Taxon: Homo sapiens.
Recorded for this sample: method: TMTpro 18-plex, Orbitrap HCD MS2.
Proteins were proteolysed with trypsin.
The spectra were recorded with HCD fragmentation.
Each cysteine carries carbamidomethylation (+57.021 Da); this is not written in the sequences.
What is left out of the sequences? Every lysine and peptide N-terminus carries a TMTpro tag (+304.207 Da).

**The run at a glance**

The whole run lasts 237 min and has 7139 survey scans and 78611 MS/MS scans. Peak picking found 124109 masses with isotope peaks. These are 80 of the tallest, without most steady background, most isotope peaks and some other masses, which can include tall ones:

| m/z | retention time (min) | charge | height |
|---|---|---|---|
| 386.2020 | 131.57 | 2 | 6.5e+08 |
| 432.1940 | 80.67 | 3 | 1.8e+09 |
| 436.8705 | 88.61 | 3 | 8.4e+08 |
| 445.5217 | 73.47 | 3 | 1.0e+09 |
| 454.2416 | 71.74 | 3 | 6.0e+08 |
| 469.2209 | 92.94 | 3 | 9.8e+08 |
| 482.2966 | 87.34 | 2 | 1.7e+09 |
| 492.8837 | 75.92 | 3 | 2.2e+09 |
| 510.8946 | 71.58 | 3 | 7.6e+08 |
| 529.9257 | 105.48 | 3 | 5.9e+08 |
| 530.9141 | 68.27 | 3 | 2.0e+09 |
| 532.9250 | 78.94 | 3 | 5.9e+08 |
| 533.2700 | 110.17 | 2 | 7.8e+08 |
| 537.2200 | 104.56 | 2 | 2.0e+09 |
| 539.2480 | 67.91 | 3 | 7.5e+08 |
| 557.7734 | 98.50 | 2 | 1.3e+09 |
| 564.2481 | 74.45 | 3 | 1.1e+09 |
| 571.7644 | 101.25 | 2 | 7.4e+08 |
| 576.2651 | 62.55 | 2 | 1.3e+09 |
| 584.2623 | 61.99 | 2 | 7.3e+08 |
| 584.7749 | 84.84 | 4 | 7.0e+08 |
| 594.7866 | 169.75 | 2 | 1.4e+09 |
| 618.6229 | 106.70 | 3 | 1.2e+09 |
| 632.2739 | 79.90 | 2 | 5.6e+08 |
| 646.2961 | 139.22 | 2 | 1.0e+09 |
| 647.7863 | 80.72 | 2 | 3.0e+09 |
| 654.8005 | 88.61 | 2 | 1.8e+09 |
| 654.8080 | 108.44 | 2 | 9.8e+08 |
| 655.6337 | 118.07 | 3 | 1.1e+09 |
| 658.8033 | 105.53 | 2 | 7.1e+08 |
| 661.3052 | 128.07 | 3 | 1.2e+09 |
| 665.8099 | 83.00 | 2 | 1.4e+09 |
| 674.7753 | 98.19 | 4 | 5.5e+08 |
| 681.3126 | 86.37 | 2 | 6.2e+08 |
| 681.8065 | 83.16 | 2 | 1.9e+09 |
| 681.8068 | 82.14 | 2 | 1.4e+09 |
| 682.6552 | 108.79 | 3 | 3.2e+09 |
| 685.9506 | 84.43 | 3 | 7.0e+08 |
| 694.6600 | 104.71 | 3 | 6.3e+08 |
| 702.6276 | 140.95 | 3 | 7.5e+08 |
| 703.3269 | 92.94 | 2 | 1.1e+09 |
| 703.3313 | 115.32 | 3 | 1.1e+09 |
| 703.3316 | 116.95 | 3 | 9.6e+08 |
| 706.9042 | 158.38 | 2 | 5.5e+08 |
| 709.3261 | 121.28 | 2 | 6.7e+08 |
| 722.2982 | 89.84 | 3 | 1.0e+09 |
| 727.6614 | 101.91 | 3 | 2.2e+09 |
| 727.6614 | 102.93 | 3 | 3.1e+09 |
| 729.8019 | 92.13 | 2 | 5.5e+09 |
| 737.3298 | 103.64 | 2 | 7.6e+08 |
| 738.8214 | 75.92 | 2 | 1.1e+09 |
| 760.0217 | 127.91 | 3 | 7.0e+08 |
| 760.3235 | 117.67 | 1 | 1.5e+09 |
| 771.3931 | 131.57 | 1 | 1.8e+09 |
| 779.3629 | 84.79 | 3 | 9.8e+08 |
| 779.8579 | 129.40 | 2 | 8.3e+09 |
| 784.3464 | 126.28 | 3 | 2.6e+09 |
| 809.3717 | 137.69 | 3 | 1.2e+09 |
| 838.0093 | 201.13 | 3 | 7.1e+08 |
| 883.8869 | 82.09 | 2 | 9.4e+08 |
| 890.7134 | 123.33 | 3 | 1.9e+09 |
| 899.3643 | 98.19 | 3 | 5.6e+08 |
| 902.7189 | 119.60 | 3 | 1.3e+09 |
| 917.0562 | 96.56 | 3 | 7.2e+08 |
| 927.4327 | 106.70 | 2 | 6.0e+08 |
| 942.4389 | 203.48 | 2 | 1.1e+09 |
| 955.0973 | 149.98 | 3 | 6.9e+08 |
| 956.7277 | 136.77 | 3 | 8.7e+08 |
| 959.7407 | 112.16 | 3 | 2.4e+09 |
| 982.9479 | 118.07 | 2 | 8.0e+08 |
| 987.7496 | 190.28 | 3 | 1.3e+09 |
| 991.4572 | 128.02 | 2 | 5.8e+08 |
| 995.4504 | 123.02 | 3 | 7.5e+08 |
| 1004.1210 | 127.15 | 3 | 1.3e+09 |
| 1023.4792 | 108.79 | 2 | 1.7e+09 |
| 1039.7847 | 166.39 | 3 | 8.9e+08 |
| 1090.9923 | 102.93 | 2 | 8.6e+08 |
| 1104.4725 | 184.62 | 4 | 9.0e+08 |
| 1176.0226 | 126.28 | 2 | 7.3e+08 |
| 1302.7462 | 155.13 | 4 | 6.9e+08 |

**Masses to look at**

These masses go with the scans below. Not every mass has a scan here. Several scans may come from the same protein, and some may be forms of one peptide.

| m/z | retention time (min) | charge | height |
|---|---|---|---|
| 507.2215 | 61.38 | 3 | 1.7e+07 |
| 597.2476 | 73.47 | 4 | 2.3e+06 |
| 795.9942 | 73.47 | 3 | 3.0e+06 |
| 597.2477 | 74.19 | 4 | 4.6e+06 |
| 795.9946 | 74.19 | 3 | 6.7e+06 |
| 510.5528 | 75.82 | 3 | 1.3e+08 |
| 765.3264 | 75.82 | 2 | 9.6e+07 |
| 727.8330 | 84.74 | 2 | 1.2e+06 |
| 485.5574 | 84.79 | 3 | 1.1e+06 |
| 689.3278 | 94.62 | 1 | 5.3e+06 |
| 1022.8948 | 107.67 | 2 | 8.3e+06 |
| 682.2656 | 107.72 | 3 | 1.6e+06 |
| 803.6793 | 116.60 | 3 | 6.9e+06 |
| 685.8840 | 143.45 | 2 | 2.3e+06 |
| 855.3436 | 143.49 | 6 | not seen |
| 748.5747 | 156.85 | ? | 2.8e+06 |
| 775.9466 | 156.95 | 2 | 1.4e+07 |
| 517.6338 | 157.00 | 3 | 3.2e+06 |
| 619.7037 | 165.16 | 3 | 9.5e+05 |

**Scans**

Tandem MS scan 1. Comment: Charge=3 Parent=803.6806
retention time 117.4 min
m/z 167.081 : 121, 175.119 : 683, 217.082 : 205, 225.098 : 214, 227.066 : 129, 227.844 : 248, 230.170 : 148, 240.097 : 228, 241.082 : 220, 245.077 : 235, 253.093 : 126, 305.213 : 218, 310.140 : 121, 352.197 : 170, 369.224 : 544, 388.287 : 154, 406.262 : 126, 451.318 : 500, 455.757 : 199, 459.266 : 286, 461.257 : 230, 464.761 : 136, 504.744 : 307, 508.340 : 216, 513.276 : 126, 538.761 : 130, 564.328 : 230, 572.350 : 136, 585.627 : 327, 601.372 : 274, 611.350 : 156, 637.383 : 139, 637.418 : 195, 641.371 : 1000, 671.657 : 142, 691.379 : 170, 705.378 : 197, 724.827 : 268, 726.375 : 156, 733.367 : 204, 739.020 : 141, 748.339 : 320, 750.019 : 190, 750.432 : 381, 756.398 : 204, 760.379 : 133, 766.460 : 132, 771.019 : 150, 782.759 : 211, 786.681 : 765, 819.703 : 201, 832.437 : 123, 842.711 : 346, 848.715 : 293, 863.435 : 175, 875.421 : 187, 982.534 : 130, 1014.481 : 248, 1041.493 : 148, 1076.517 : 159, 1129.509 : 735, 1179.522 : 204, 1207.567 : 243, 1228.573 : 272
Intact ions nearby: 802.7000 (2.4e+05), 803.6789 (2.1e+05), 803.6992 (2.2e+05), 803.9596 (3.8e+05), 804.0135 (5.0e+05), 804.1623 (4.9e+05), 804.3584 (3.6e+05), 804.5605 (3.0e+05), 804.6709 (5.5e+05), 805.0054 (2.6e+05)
Ion assignments: 175.119 (y1), 369.224 (y3), 611.350 (y5), 726.375 (y6), 863.435 (y7), 406.262 (b1), 564.328 (b3), 352.197 (y3-17), 771.019 (prec-98^3+), 305.213 (whole tag)
Plausible peptides: {"TASPEDS(ph)DM(ox)PDHDLEPPR": 0.75, "TAS(ph)PEDSDM(ox)PDHDLEPPR": 0.15}
Localization is not certain.
Protein: E3 ubiquitin-protein ligase UBR5 (UBR5, O95071)

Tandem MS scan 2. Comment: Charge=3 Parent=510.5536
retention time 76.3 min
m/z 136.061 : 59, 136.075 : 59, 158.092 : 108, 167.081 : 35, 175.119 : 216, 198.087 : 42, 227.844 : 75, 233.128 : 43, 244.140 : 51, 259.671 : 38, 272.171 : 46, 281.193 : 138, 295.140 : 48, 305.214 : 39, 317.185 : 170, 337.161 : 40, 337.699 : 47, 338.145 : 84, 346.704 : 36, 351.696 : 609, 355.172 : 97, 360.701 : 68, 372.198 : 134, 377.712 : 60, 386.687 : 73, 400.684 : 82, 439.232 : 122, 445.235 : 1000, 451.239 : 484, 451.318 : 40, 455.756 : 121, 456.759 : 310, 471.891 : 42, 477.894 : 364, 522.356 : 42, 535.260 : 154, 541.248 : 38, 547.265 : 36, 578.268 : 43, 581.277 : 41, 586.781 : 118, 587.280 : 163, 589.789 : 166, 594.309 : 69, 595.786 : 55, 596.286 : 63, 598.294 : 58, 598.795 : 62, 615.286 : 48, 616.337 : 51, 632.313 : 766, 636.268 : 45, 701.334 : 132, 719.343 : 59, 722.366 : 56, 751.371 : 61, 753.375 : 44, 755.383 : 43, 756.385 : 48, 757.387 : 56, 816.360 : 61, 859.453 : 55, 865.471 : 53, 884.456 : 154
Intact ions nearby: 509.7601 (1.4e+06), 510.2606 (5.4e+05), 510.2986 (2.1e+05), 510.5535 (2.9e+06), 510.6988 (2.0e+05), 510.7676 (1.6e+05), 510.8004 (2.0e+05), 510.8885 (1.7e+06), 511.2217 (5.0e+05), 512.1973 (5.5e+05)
Ion assignments: 175.119 (y1), 259.671 (b2^2+), 317.185 (b3^2+), 400.684 (b4^2+), 158.092 (y1-17), 244.140 (y2-98), 372.198 (y3-98), 535.260 (y4-98), 632.313 (y5-98), 616.337 (b3-17), 351.696 (b4-98^2+), 477.894 (prec-98^3+), 136.075 (immonium Y), 305.214 (whole tag)
Plausible peptides: {"GRDS(ph)PYQS(ph)R": 0.95}
Protein: Serine/arginine-rich splicing factor 9 (SRSF9, Q13242)

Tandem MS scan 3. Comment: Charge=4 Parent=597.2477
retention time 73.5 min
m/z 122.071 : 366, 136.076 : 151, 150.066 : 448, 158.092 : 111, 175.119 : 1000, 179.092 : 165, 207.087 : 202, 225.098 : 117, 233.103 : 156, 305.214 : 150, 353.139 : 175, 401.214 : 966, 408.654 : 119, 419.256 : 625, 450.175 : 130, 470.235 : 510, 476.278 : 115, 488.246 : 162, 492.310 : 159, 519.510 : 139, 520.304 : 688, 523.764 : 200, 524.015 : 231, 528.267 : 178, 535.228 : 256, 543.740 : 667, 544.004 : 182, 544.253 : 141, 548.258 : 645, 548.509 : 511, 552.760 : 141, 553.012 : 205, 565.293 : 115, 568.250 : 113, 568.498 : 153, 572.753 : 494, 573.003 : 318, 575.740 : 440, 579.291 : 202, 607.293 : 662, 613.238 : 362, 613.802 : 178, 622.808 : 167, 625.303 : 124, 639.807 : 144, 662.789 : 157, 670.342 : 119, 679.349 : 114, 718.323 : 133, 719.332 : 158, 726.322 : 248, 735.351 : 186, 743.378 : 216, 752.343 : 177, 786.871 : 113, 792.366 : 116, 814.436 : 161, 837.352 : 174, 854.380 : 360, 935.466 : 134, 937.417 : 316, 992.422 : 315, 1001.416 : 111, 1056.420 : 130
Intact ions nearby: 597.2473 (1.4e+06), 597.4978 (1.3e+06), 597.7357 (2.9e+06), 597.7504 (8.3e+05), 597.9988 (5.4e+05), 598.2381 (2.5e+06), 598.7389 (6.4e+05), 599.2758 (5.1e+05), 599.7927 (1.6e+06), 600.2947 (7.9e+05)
Ion assignments: 175.119 (y1), 401.214 (y3), 353.139 (y5^2+), 419.256 (b1), 520.304 (b2), 158.092 (y1-17), 470.235 (y4-98), 607.293 (y5-98), 735.351 (y6-98), 408.654 (y6-17^2+), 935.466 (y8-98), 814.436 (b5-98), 792.366 (b11-98^2+), 492.310 (a2), 572.753 (prec-98^4+), 305.214 (whole tag), 573.003 (prec-98^4+ 13C)
Plausible peptides: {"NTPS(ph)QHS(ph)HSIQHS(ph)PER": 0.80, "NTPSQHS(ph)HS(ph)IQHS(ph)PER": 0.05, "NTPS(ph)QHSHS(ph)IQHS(ph)PER": 0.05}
Localization is not certain.
Protein: Bcl-2-associated transcription factor 1 (BCLAF1, Q9NYF8)

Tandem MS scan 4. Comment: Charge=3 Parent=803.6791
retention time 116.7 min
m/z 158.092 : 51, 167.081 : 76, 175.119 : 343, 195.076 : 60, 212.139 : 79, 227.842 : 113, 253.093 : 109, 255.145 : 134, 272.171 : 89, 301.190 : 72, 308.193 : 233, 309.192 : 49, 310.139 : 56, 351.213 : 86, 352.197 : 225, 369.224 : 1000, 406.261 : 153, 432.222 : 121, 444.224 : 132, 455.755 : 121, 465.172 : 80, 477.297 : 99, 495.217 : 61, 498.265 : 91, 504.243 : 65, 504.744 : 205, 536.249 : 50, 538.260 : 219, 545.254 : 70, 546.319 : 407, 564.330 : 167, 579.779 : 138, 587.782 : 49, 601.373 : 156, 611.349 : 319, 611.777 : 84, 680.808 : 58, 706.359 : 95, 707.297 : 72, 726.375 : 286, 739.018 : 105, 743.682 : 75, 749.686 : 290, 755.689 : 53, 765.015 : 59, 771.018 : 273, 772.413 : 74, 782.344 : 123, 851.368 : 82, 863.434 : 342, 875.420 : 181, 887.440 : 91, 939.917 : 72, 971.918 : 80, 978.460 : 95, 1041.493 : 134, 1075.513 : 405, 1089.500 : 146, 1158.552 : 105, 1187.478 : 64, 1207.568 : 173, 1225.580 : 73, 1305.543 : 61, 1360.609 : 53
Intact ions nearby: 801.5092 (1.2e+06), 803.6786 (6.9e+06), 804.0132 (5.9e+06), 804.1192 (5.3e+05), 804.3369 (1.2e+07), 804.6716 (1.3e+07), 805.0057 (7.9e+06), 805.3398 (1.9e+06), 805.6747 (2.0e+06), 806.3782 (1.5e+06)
Ion assignments: 175.119 (y1), 272.171 (y2), 369.224 (y3), 498.265 (y4), 611.349 (y5), 726.375 (y6), 863.434 (y7), 432.222 (y7^2+), 978.460 (y8), 1075.513 (y9), 538.260 (y9^2+), 611.777 (y10^2+), 406.261 (b1), 477.297 (b2), 1187.478 (b8), 158.092 (y1-17), 255.145 (y2-17), 351.213 (y3-18), 352.197 (y3-17), 1158.552 (y10-64), 579.779 (y10-64^2+), 1360.609 (y12-64), 546.319 (b3-98), 772.413 (b5-98), 887.440 (b6-98), 1089.500 (b8-98), 971.918 (b15-98^2+), 771.018 (prec-98^3+), 782.344 (prec-64^3+), 253.093 (internal DH), 465.172 (internal PDHD), 495.217 (internal HDLE), 707.297 (internal PDHDLE)
Plausible peptides: {"TAS(ph)PEDSDM(ox)PDHDLEPPR": 0.95}
Protein: E3 ubiquitin-protein ligase UBR5 (UBR5, O95071)

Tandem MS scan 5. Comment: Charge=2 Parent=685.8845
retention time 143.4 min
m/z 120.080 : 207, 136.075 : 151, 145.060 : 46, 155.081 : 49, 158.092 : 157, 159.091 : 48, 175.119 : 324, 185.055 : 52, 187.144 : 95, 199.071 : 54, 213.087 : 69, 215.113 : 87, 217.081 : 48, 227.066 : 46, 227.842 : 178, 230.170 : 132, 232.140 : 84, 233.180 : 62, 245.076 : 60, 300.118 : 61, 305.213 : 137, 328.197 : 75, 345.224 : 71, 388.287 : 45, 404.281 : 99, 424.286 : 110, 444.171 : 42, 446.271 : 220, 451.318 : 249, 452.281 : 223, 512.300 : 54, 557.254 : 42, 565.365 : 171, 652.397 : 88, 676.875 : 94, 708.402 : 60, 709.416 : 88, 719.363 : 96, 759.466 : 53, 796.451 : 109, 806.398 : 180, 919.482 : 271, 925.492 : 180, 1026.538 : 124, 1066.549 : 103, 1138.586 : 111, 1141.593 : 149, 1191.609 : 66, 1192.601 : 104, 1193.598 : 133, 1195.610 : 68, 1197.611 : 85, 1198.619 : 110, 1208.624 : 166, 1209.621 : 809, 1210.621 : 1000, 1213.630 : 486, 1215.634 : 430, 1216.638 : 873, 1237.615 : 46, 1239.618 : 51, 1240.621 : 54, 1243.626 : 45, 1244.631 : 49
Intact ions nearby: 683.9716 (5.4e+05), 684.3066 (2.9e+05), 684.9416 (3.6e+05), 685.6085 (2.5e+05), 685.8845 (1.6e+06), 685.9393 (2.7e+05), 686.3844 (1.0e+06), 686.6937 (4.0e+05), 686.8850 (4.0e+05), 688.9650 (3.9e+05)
Ion assignments: 175.119 (y1), 232.140 (y2), 345.224 (y3), 446.271 (y4), 719.363 (y7), 806.398 (y8), 919.482 (y9), 452.281 (b1), 565.365 (b2), 652.397 (b3), 709.416 (b4), 796.451 (b5), 925.492 (b6), 1026.538 (b7), 158.092 (y1-17), 215.113 (y2-17), 328.197 (y3-17), 424.286 (a1), 676.875 (prec-18^2+), 120.080 (immonium F), 305.213 (whole tag)
Plausible peptides: {"FLSGSETLGR": 0.99}
Protein: E3 ubiquitin-protein ligase UBR5 (UBR5, O95071)

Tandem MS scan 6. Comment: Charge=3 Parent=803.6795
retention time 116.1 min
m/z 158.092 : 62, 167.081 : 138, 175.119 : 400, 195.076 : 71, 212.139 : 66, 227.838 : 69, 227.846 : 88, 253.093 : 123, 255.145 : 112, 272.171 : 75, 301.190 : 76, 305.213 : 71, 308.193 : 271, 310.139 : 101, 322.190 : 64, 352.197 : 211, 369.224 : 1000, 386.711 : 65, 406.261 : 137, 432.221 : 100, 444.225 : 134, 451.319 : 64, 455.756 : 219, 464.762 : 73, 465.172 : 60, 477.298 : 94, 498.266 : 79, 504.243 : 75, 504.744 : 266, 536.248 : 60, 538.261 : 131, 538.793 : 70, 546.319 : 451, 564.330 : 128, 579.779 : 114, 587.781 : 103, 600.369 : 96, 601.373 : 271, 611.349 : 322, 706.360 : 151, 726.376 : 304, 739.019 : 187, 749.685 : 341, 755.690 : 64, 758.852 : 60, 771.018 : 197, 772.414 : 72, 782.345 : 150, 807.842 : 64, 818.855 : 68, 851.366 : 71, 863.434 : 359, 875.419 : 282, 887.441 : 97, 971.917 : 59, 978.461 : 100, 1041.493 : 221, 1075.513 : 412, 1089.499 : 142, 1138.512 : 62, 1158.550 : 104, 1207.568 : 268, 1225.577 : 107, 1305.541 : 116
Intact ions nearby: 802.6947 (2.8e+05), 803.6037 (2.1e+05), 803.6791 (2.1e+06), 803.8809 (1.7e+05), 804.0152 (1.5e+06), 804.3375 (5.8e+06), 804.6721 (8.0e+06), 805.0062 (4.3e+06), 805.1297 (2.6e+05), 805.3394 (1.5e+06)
The same precursor as scan 4. Shared peaks include that scan's y4, y5, y6, y7, y7^2+, y8, y9 and y9^2+.
Ion assignments: 175.119 (y1), 272.171 (y2), 369.224 (y3), 498.266 (y4), 611.349 (y5), 726.376 (y6), 863.434 (y7), 432.221 (y7^2+), 978.461 (y8), 1075.513 (y9), 538.261 (y9^2+), 406.261 (b1), 477.298 (b2), 158.092 (y1-17), 255.145 (y2-17), 352.197 (y3-17), 1158.550 (y10-64), 546.319 (b3-98), 772.414 (b5-98), 887.441 (b6-98), 1089.499 (b8-98), 971.917 (b15-98^2+), 771.018 (prec-98^3+), 782.345 (prec-64^3+), 253.093 (internal DH), 465.172 (internal PDHD), 305.213 (whole tag)
Plausible peptides: {"TAS(ph)PEDSDM(ox)PDHDLEPPR": 0.99}
Protein: E3 ubiquitin-protein ligase UBR5 (UBR5, O95071)

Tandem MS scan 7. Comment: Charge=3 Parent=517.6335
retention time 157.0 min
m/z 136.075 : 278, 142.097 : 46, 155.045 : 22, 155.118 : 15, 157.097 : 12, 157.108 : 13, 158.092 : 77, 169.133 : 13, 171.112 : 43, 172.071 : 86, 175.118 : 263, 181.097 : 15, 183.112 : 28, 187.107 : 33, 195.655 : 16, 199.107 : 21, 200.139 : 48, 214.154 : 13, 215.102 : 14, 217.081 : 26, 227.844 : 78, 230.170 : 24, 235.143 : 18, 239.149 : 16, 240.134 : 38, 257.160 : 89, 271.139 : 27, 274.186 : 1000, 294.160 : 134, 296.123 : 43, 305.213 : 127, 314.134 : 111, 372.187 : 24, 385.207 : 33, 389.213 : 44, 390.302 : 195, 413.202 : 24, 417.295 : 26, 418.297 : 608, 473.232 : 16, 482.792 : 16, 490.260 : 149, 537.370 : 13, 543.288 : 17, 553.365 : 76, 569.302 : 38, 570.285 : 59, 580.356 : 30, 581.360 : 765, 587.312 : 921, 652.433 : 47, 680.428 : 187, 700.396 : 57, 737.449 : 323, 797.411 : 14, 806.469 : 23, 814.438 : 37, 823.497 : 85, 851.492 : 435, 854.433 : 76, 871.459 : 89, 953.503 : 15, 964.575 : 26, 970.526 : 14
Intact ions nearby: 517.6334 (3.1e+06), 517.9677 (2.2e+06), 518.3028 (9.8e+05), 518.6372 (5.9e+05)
Ion assignments: 175.118 (y1), 274.186 (y2), 389.213 (y3), 490.260 (y4), 587.312 (y5), 294.160 (y5^2+), 700.396 (y6), 814.438 (y7), 871.459 (y8), 970.526 (y9), 418.297 (b1), 581.360 (b2), 680.428 (b3), 737.449 (b4), 851.492 (b5), 964.575 (b6), 157.108 (y1-18), 158.092 (y1-17), 257.160 (y2-17), 372.187 (y3-17), 473.232 (y4-17), 569.302 (y5-18), 570.285 (y5-17), 797.411 (y7-17), 854.433 (y8-17), 953.503 (y9-17), 390.302 (a1), 553.365 (a2), 652.433 (a3), 823.497 (a5), 157.097 (internal VG), 171.112 (internal PT-28), 172.071 (internal GN), 181.097 (internal PT-18), 187.107 (internal DV-28), 199.107 (internal PT), 215.102 (internal DV), 217.081 (internal TD), 271.139 (internal VGN), 296.123 (internal PTD-18), 314.134 (internal PTD), 413.202 (internal PTDV), 136.075 (immonium Y), 305.213 (whole tag)
Plausible peptides: {"IYVGNLPTDVR": 0.99}
Protein: Serine/arginine-rich splicing factor 9 (SRSF9, Q13242)

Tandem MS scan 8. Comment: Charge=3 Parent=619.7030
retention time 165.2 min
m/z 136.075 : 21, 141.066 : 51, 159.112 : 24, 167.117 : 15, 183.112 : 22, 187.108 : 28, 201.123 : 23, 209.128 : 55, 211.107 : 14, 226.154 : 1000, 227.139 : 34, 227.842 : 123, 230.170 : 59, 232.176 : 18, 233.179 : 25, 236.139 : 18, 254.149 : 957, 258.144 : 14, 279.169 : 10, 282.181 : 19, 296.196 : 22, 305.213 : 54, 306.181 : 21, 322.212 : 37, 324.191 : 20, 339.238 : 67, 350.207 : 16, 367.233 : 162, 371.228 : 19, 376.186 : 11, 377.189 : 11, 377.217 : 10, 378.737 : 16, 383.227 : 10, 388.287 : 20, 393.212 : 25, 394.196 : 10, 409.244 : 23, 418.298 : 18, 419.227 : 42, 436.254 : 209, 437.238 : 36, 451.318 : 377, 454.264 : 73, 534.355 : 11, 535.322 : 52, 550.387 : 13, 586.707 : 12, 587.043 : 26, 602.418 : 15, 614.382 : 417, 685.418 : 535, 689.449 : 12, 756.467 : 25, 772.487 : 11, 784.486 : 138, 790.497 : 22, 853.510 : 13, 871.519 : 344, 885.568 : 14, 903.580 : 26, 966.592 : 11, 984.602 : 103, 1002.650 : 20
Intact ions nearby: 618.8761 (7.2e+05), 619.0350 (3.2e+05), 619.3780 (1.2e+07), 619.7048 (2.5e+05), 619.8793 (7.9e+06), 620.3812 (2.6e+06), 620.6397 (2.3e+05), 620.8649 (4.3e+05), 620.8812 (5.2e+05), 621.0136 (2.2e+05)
Ion assignments: 451.318 (y1), 550.387 (y2), 418.298 (b1), 602.418 (b3), 689.449 (b4), 790.497 (b5), 903.580 (b6), 1002.650 (b7), 756.467 (y4-98), 378.737 (y4-98^2+), 772.487 (b5-18), 885.568 (b6-18), 586.707 (prec-98^3+), 305.213 (whole tag), 587.043 (prec-98^3+ 13C)
Plausible peptides: {"LLASTLVHS(ph)VK with an M+1 precursor": 0.98}
Protein: Bcl-2-associated transcription factor 1 (BCLAF1, Q9NYF8)

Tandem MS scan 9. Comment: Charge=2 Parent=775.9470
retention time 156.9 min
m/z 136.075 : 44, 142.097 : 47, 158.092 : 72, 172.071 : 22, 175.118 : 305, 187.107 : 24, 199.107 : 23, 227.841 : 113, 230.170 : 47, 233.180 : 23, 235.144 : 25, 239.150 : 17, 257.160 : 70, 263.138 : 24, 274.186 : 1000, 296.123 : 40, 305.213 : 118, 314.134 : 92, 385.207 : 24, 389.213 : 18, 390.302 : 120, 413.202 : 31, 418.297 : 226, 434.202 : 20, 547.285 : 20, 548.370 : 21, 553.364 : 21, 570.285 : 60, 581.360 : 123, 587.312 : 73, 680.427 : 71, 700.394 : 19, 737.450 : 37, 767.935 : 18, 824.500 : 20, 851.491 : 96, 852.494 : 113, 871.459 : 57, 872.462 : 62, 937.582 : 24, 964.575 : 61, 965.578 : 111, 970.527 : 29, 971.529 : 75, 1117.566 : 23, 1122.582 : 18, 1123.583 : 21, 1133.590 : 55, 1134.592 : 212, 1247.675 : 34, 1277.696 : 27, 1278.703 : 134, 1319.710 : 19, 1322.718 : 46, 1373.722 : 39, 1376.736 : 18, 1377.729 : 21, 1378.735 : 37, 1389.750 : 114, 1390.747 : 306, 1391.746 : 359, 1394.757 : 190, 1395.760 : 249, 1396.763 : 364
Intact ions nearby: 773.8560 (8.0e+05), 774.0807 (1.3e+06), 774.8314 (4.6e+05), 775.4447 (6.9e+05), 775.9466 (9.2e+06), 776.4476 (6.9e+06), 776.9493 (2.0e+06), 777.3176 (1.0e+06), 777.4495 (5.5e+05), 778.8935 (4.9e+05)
Same neutral mass as scan 7, at another charge and at about the same time. The peaks in common include scan 7's b6, y1, y2, y3, y5, y6, y8 and y9.
Ion assignments: 175.118 (y1), 274.186 (y2), 389.213 (y3), 587.312 (y5), 700.394 (y6), 871.459 (y8), 970.527 (y9), 1133.590 (y10), 418.297 (b1), 581.360 (b2), 680.427 (b3), 737.450 (b4), 851.491 (b5), 964.575 (b6), 1277.696 (b9), 158.092 (y1-17), 257.160 (y2-17), 570.285 (y5-17), 390.302 (a1), 553.364 (a2), 172.071 (internal GN), 199.107 (internal PT), 235.144 (internal YV-28), 263.138 (internal YV), 296.123 (internal PTD-18), 314.134 (internal PTD), 413.202 (internal PTDV), 434.202 (internal YVGN), 136.075 (immonium Y), 305.213 (whole tag), 872.462 (y8 13C)
Plausible peptides: {"IYVGNLPTDVR": 0.99}
Protein: Serine/arginine-rich splicing factor 9 (SRSF9, Q13242)

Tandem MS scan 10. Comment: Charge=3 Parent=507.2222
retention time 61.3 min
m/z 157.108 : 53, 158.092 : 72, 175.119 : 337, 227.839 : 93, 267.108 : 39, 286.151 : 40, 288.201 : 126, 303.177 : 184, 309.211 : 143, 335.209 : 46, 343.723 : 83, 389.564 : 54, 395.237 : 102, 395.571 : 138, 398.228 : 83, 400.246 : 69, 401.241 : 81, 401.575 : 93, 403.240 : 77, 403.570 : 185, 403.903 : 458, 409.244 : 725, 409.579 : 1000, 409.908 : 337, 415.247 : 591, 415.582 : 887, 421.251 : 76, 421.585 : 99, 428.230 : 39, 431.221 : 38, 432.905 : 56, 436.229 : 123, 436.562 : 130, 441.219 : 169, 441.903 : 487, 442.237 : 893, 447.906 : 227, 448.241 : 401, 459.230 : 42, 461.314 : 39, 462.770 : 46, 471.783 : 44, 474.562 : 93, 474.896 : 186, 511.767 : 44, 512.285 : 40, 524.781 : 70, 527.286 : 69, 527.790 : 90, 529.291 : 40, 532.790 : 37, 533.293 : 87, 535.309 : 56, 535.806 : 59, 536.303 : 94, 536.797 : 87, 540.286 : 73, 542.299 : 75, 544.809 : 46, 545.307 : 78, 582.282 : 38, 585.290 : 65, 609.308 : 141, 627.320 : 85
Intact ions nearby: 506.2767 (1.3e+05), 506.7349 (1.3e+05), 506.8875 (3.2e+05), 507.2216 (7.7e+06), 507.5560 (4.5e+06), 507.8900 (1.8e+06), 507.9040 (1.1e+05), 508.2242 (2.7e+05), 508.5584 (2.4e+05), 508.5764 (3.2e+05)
Ion assignments: 175.119 (y1), 303.177 (y2), 461.314 (b1), 309.211 (b2^2+), 157.108 (y1-18), 158.092 (y1-17), 286.151 (y2-17), 343.723 (b3-98^2+), 474.562 (prec-98^3+)
Plausible peptides: {"RRS(ph)VS(ph)S(ph)QR": 0.80, "anything else": 0.20}
Protein: Bcl-2-associated transcription factor 1 (BCLAF1, Q9NYF8), if the peptide is right

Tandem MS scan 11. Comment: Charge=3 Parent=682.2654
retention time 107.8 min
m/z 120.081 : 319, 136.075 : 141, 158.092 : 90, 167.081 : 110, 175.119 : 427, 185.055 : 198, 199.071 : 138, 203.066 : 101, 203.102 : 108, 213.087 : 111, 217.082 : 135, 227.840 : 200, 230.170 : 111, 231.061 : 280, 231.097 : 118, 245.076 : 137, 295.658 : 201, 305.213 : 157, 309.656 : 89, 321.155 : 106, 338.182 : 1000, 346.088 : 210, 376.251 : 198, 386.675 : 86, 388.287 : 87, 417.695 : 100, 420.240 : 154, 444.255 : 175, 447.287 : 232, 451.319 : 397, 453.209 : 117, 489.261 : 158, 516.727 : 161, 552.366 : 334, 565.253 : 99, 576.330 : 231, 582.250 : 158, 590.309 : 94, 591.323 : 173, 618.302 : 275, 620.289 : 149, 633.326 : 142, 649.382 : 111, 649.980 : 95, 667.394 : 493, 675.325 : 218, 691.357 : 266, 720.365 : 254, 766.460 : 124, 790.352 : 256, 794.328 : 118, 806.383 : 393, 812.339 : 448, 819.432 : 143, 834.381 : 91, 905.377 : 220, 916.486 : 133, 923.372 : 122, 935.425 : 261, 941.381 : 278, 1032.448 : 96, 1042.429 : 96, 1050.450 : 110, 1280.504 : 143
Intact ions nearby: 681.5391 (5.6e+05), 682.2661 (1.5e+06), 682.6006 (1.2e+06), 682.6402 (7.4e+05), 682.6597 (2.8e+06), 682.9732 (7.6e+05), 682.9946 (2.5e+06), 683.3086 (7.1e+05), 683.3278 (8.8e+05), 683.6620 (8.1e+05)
Ion assignments: 175.119 (y1), 338.182 (y2), 453.209 (y3), 582.250 (y4), 812.339 (y6), 941.381 (y7), 1042.429 (y8), 420.240 (b1), 158.092 (y1-17), 321.155 (y2-17), 794.328 (y6-18), 923.372 (y7-18), 489.261 (b2-98), 618.302 (b3-98), 675.325 (b4-98), 790.352 (b5-98), 905.377 (b6-98), 136.075 (immonium Y), 305.213 (whole tag)
Plausible peptides: {"DS(ph)EGDDTEETEDYR": 0.99}
Protein: Bcl-2-associated transcription factor 1 (BCLAF1, Q9NYF8)

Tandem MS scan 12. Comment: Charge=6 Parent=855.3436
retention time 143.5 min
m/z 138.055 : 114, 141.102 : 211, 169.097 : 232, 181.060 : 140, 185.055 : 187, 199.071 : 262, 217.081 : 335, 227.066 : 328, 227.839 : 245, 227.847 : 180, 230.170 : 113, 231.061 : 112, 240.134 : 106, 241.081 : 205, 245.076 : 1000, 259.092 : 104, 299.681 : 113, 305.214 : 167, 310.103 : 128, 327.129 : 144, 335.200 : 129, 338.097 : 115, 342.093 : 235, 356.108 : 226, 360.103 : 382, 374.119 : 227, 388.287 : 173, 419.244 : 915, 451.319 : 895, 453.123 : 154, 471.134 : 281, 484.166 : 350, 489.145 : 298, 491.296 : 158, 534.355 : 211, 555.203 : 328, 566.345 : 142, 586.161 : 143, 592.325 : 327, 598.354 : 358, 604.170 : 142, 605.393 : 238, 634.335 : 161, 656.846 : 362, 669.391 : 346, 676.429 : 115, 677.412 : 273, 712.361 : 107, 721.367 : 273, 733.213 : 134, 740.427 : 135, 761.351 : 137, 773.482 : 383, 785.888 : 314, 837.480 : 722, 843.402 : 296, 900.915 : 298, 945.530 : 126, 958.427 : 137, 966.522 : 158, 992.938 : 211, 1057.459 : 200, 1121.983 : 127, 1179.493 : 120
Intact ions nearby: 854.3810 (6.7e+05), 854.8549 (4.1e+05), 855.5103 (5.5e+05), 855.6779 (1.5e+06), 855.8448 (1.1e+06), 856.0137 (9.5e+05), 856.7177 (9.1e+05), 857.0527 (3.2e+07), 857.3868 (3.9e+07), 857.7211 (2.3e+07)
Ion assignments: no ion series assigned
Plausible peptides: unassigned

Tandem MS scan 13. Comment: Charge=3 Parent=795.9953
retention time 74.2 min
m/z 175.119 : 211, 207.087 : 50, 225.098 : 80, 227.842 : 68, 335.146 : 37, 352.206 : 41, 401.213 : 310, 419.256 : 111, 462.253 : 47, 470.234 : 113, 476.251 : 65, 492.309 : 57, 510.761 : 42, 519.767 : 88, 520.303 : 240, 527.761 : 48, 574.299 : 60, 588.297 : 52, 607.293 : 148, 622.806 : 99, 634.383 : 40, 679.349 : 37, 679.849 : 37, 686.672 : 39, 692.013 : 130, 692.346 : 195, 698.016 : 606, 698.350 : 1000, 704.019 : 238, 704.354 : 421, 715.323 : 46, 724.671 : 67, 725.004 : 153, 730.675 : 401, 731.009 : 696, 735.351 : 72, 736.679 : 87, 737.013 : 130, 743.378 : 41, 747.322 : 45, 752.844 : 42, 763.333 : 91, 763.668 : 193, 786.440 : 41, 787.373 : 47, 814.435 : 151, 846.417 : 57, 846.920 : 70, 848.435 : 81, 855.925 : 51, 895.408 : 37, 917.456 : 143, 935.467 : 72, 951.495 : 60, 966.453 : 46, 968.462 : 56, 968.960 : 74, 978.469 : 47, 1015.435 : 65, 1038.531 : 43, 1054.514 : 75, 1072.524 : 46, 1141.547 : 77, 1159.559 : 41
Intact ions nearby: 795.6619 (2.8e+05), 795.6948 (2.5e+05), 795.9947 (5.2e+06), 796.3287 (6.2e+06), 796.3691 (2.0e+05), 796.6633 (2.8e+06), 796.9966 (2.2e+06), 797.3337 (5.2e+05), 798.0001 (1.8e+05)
Ion assignments: 175.119 (y1), 401.213 (y3), 419.256 (b1), 520.303 (b2), 470.234 (y4-98), 607.293 (y5-98), 735.351 (y6-98), 848.435 (y7-98), 1015.435 (y8-98), 814.435 (b5-98), 951.495 (b6-98), 476.251 (b6-98^2+), 1038.531 (b7-98), 519.767 (b7-98^2+), 588.297 (b8-98^2+), 492.309 (a2), 763.333 (prec-98^3+), 763.668 (prec-98^3+ 13C)
Plausible peptides: {"NTPS(ph)QHSHS(ph)IQHS(ph)PER": 0.85, "NTPS(ph)QHS(ph)HSIQHS(ph)PER": 0.05}
Localization is not certain.
Protein: Bcl-2-associated transcription factor 1 (BCLAF1, Q9NYF8)

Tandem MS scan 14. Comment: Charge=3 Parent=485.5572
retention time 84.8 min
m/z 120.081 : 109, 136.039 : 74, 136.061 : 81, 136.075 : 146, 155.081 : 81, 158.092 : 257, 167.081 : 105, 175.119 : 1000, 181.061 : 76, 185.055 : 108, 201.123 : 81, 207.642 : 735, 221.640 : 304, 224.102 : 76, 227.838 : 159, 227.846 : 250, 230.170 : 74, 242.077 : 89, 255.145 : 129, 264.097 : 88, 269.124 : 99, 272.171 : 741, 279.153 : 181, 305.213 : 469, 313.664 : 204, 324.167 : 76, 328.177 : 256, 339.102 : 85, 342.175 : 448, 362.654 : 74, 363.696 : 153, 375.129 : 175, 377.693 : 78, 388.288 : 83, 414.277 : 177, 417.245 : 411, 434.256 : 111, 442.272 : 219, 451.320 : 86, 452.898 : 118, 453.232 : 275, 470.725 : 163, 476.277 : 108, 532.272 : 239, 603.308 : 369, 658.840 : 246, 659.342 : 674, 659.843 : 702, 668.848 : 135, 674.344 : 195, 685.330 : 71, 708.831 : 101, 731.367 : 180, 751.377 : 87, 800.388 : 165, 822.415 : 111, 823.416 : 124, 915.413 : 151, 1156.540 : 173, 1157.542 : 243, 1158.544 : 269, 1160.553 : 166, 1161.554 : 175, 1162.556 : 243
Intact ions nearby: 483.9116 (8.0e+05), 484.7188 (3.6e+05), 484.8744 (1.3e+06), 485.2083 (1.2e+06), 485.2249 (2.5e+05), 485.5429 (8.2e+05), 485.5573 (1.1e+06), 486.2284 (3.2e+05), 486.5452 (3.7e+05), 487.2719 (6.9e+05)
Ion assignments: 175.119 (y1), 417.245 (y3), 532.272 (y4), 603.308 (y5), 674.344 (y6), 731.367 (y7), 442.272 (b1), 221.640 (b1^2+), 279.153 (b2^2+), 362.654 (b3^2+), 158.092 (y1-17), 800.388 (y8-98), 915.413 (y9-98), 313.664 (b3-98^2+), 342.175 (b4-98^2+), 377.693 (b5-98^2+), 470.725 (b7-98^2+), 414.277 (a1), 452.898 (prec-98^3+), 305.213 (whole tag)
Plausible peptides: {"HDS(ph)GAADLER": 0.99}
Protein: Huntingtin-interacting protein K (HYPK, Q9NX55)

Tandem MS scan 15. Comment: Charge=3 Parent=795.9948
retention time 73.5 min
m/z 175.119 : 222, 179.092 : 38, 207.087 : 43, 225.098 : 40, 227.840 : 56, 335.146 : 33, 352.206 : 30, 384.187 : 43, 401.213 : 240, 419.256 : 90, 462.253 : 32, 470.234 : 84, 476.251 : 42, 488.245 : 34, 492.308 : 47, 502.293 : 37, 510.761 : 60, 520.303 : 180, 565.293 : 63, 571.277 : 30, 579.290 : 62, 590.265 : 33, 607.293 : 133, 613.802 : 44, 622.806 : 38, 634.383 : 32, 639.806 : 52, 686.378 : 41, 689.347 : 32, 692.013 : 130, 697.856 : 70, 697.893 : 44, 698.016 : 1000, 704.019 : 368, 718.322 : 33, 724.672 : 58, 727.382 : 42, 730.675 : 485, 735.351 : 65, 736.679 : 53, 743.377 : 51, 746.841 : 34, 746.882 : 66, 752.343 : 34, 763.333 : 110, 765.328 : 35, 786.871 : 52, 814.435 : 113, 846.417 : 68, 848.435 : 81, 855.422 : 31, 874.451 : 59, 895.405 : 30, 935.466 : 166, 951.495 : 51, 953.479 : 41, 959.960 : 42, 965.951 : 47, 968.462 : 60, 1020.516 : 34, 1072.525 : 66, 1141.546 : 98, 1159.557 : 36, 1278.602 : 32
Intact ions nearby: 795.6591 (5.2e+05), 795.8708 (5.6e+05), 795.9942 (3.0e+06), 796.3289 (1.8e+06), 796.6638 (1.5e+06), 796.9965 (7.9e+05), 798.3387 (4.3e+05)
Same precursor as scan 13. A modification may sit on another residue here, which would move the fragments between the two sites. Shared peaks include that scan's b1, b2, y1 and y3.
Ion assignments: 175.119 (y1), 401.213 (y3), 419.256 (b1), 520.303 (b2), 384.187 (y3-17), 470.234 (y4-98), 607.293 (y5-98), 735.351 (y6-98), 848.435 (y7-98), 935.466 (y8-98), 1072.525 (y9-98), 502.293 (b2-18), 686.378 (b4-98), 814.435 (b5-98), 895.405 (b5-17), 951.495 (b6-98), 476.251 (b6-98^2+), 492.308 (a2), 763.333 (prec-98^3+)
Plausible peptides: {"NTPS(ph)QHS(ph)HSIQHS(ph)PER": 0.95}
Protein: Bcl-2-associated transcription factor 1 (BCLAF1, Q9NYF8)

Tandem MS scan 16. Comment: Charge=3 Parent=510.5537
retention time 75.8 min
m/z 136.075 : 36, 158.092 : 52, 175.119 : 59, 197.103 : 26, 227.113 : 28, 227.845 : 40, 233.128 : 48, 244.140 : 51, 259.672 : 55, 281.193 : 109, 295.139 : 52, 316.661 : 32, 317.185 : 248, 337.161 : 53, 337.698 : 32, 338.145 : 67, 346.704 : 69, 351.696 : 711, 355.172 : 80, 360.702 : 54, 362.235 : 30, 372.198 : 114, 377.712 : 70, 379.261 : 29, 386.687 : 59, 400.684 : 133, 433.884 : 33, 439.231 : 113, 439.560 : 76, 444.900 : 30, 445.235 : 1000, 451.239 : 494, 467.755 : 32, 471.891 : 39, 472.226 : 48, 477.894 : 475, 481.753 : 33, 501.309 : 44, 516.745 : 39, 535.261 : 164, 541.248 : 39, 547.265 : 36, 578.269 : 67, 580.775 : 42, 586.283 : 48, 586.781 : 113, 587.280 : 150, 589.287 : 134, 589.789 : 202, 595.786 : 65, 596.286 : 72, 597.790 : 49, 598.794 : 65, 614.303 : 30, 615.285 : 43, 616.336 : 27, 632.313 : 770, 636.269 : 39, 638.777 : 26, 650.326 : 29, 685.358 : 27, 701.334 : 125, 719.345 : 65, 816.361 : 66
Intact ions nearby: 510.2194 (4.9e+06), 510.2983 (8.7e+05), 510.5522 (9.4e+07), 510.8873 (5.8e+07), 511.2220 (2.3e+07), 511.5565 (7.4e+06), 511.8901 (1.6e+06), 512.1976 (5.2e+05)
Same precursor as scan 2. The peaks in common include that scan's b2^2+, b3^2+, b4^2+ and y1.
Ion assignments: 175.119 (y1), 362.235 (b1), 259.672 (b2^2+), 317.185 (b3^2+), 400.684 (b4^2+), 158.092 (y1-17), 244.140 (y2-98), 372.198 (y3-98), 535.261 (y4-98), 632.313 (y5-98), 316.661 (y5-98^2+), 501.309 (b2-17), 616.336 (b3-17), 351.696 (b4-98^2+), 481.753 (b6-98^2+), 477.894 (prec-98^3+), 136.075 (immonium Y)
Plausible peptides: {"GRDS(ph)PYQS(ph)R": 0.99}
Protein: Serine/arginine-rich splicing factor 9 (SRSF9, Q13242)

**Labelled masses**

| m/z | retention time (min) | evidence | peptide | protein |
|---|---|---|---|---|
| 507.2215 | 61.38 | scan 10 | RRS(ph)VS(ph)S(ph)QR (uncertain) | BCLAF1, if the peptide is right |
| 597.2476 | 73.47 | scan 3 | NTPS(ph)QHS(ph)HSIQHS(ph)PER (site uncertain) | BCLAF1 |
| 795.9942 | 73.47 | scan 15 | NTPS(ph)QHS(ph)HSIQHS(ph)PER | BCLAF1 |
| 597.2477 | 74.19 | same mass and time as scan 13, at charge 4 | NTPS(ph)QHSHS(ph)IQHS(ph)PER (site uncertain) | BCLAF1 |
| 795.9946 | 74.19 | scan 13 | NTPS(ph)QHSHS(ph)IQHS(ph)PER (site uncertain) | BCLAF1 |
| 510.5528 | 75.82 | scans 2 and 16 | GRDS(ph)PYQS(ph)R | SRSF9 |
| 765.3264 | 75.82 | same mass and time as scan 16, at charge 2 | GRDS(ph)PYQS(ph)R | SRSF9 |
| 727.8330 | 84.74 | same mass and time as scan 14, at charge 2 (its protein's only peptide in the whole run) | HDS(ph)GAADLER | HYPK (rests on one peptide) |
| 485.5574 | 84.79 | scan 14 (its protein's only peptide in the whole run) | HDS(ph)GAADLER | HYPK (rests on one peptide) |
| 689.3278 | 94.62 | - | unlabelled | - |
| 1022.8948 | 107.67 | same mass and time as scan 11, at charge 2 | DS(ph)EGDDTEETEDYR | BCLAF1 |
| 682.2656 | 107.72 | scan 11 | DS(ph)EGDDTEETEDYR | BCLAF1 |
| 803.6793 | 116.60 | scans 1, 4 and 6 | TAS(ph)PEDSDM(ox)PDHDLEPPR | UBR5 |
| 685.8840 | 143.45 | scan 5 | FLSGSETLGR | UBR5 |
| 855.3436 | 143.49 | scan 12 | unlabelled | - |
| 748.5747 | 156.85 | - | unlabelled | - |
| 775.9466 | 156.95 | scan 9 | IYVGNLPTDVR | SRSF9 |
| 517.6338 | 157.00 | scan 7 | IYVGNLPTDVR | SRSF9 |
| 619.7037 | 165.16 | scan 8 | LLASTLVHS(ph)VK with an M+1 precursor | BCLAF1 |

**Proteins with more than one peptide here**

- Scans 1, 4, 5 and 6: 2 peptides of E3 ubiquitin-protein ligase UBR5 (UBR5, O95071). These scans cover residues 113-122 and 1306-1323 of its 2799 residues.
- Scans 2, 7, 9 and 16: 2 peptides of Serine/arginine-rich splicing factor 9 (SRSF9, Q13242). These scans cover residues 16-26 and 201-209 of its 221 residues.
- Scans 3, 8, 11, 13 and 15: 3 peptides of Bcl-2-associated transcription factor 1 (BCLAF1, Q9NYF8). These scans cover residues 256-271, 396-409 and 570-580 of its 920 residues. Scan 10 may belong here too.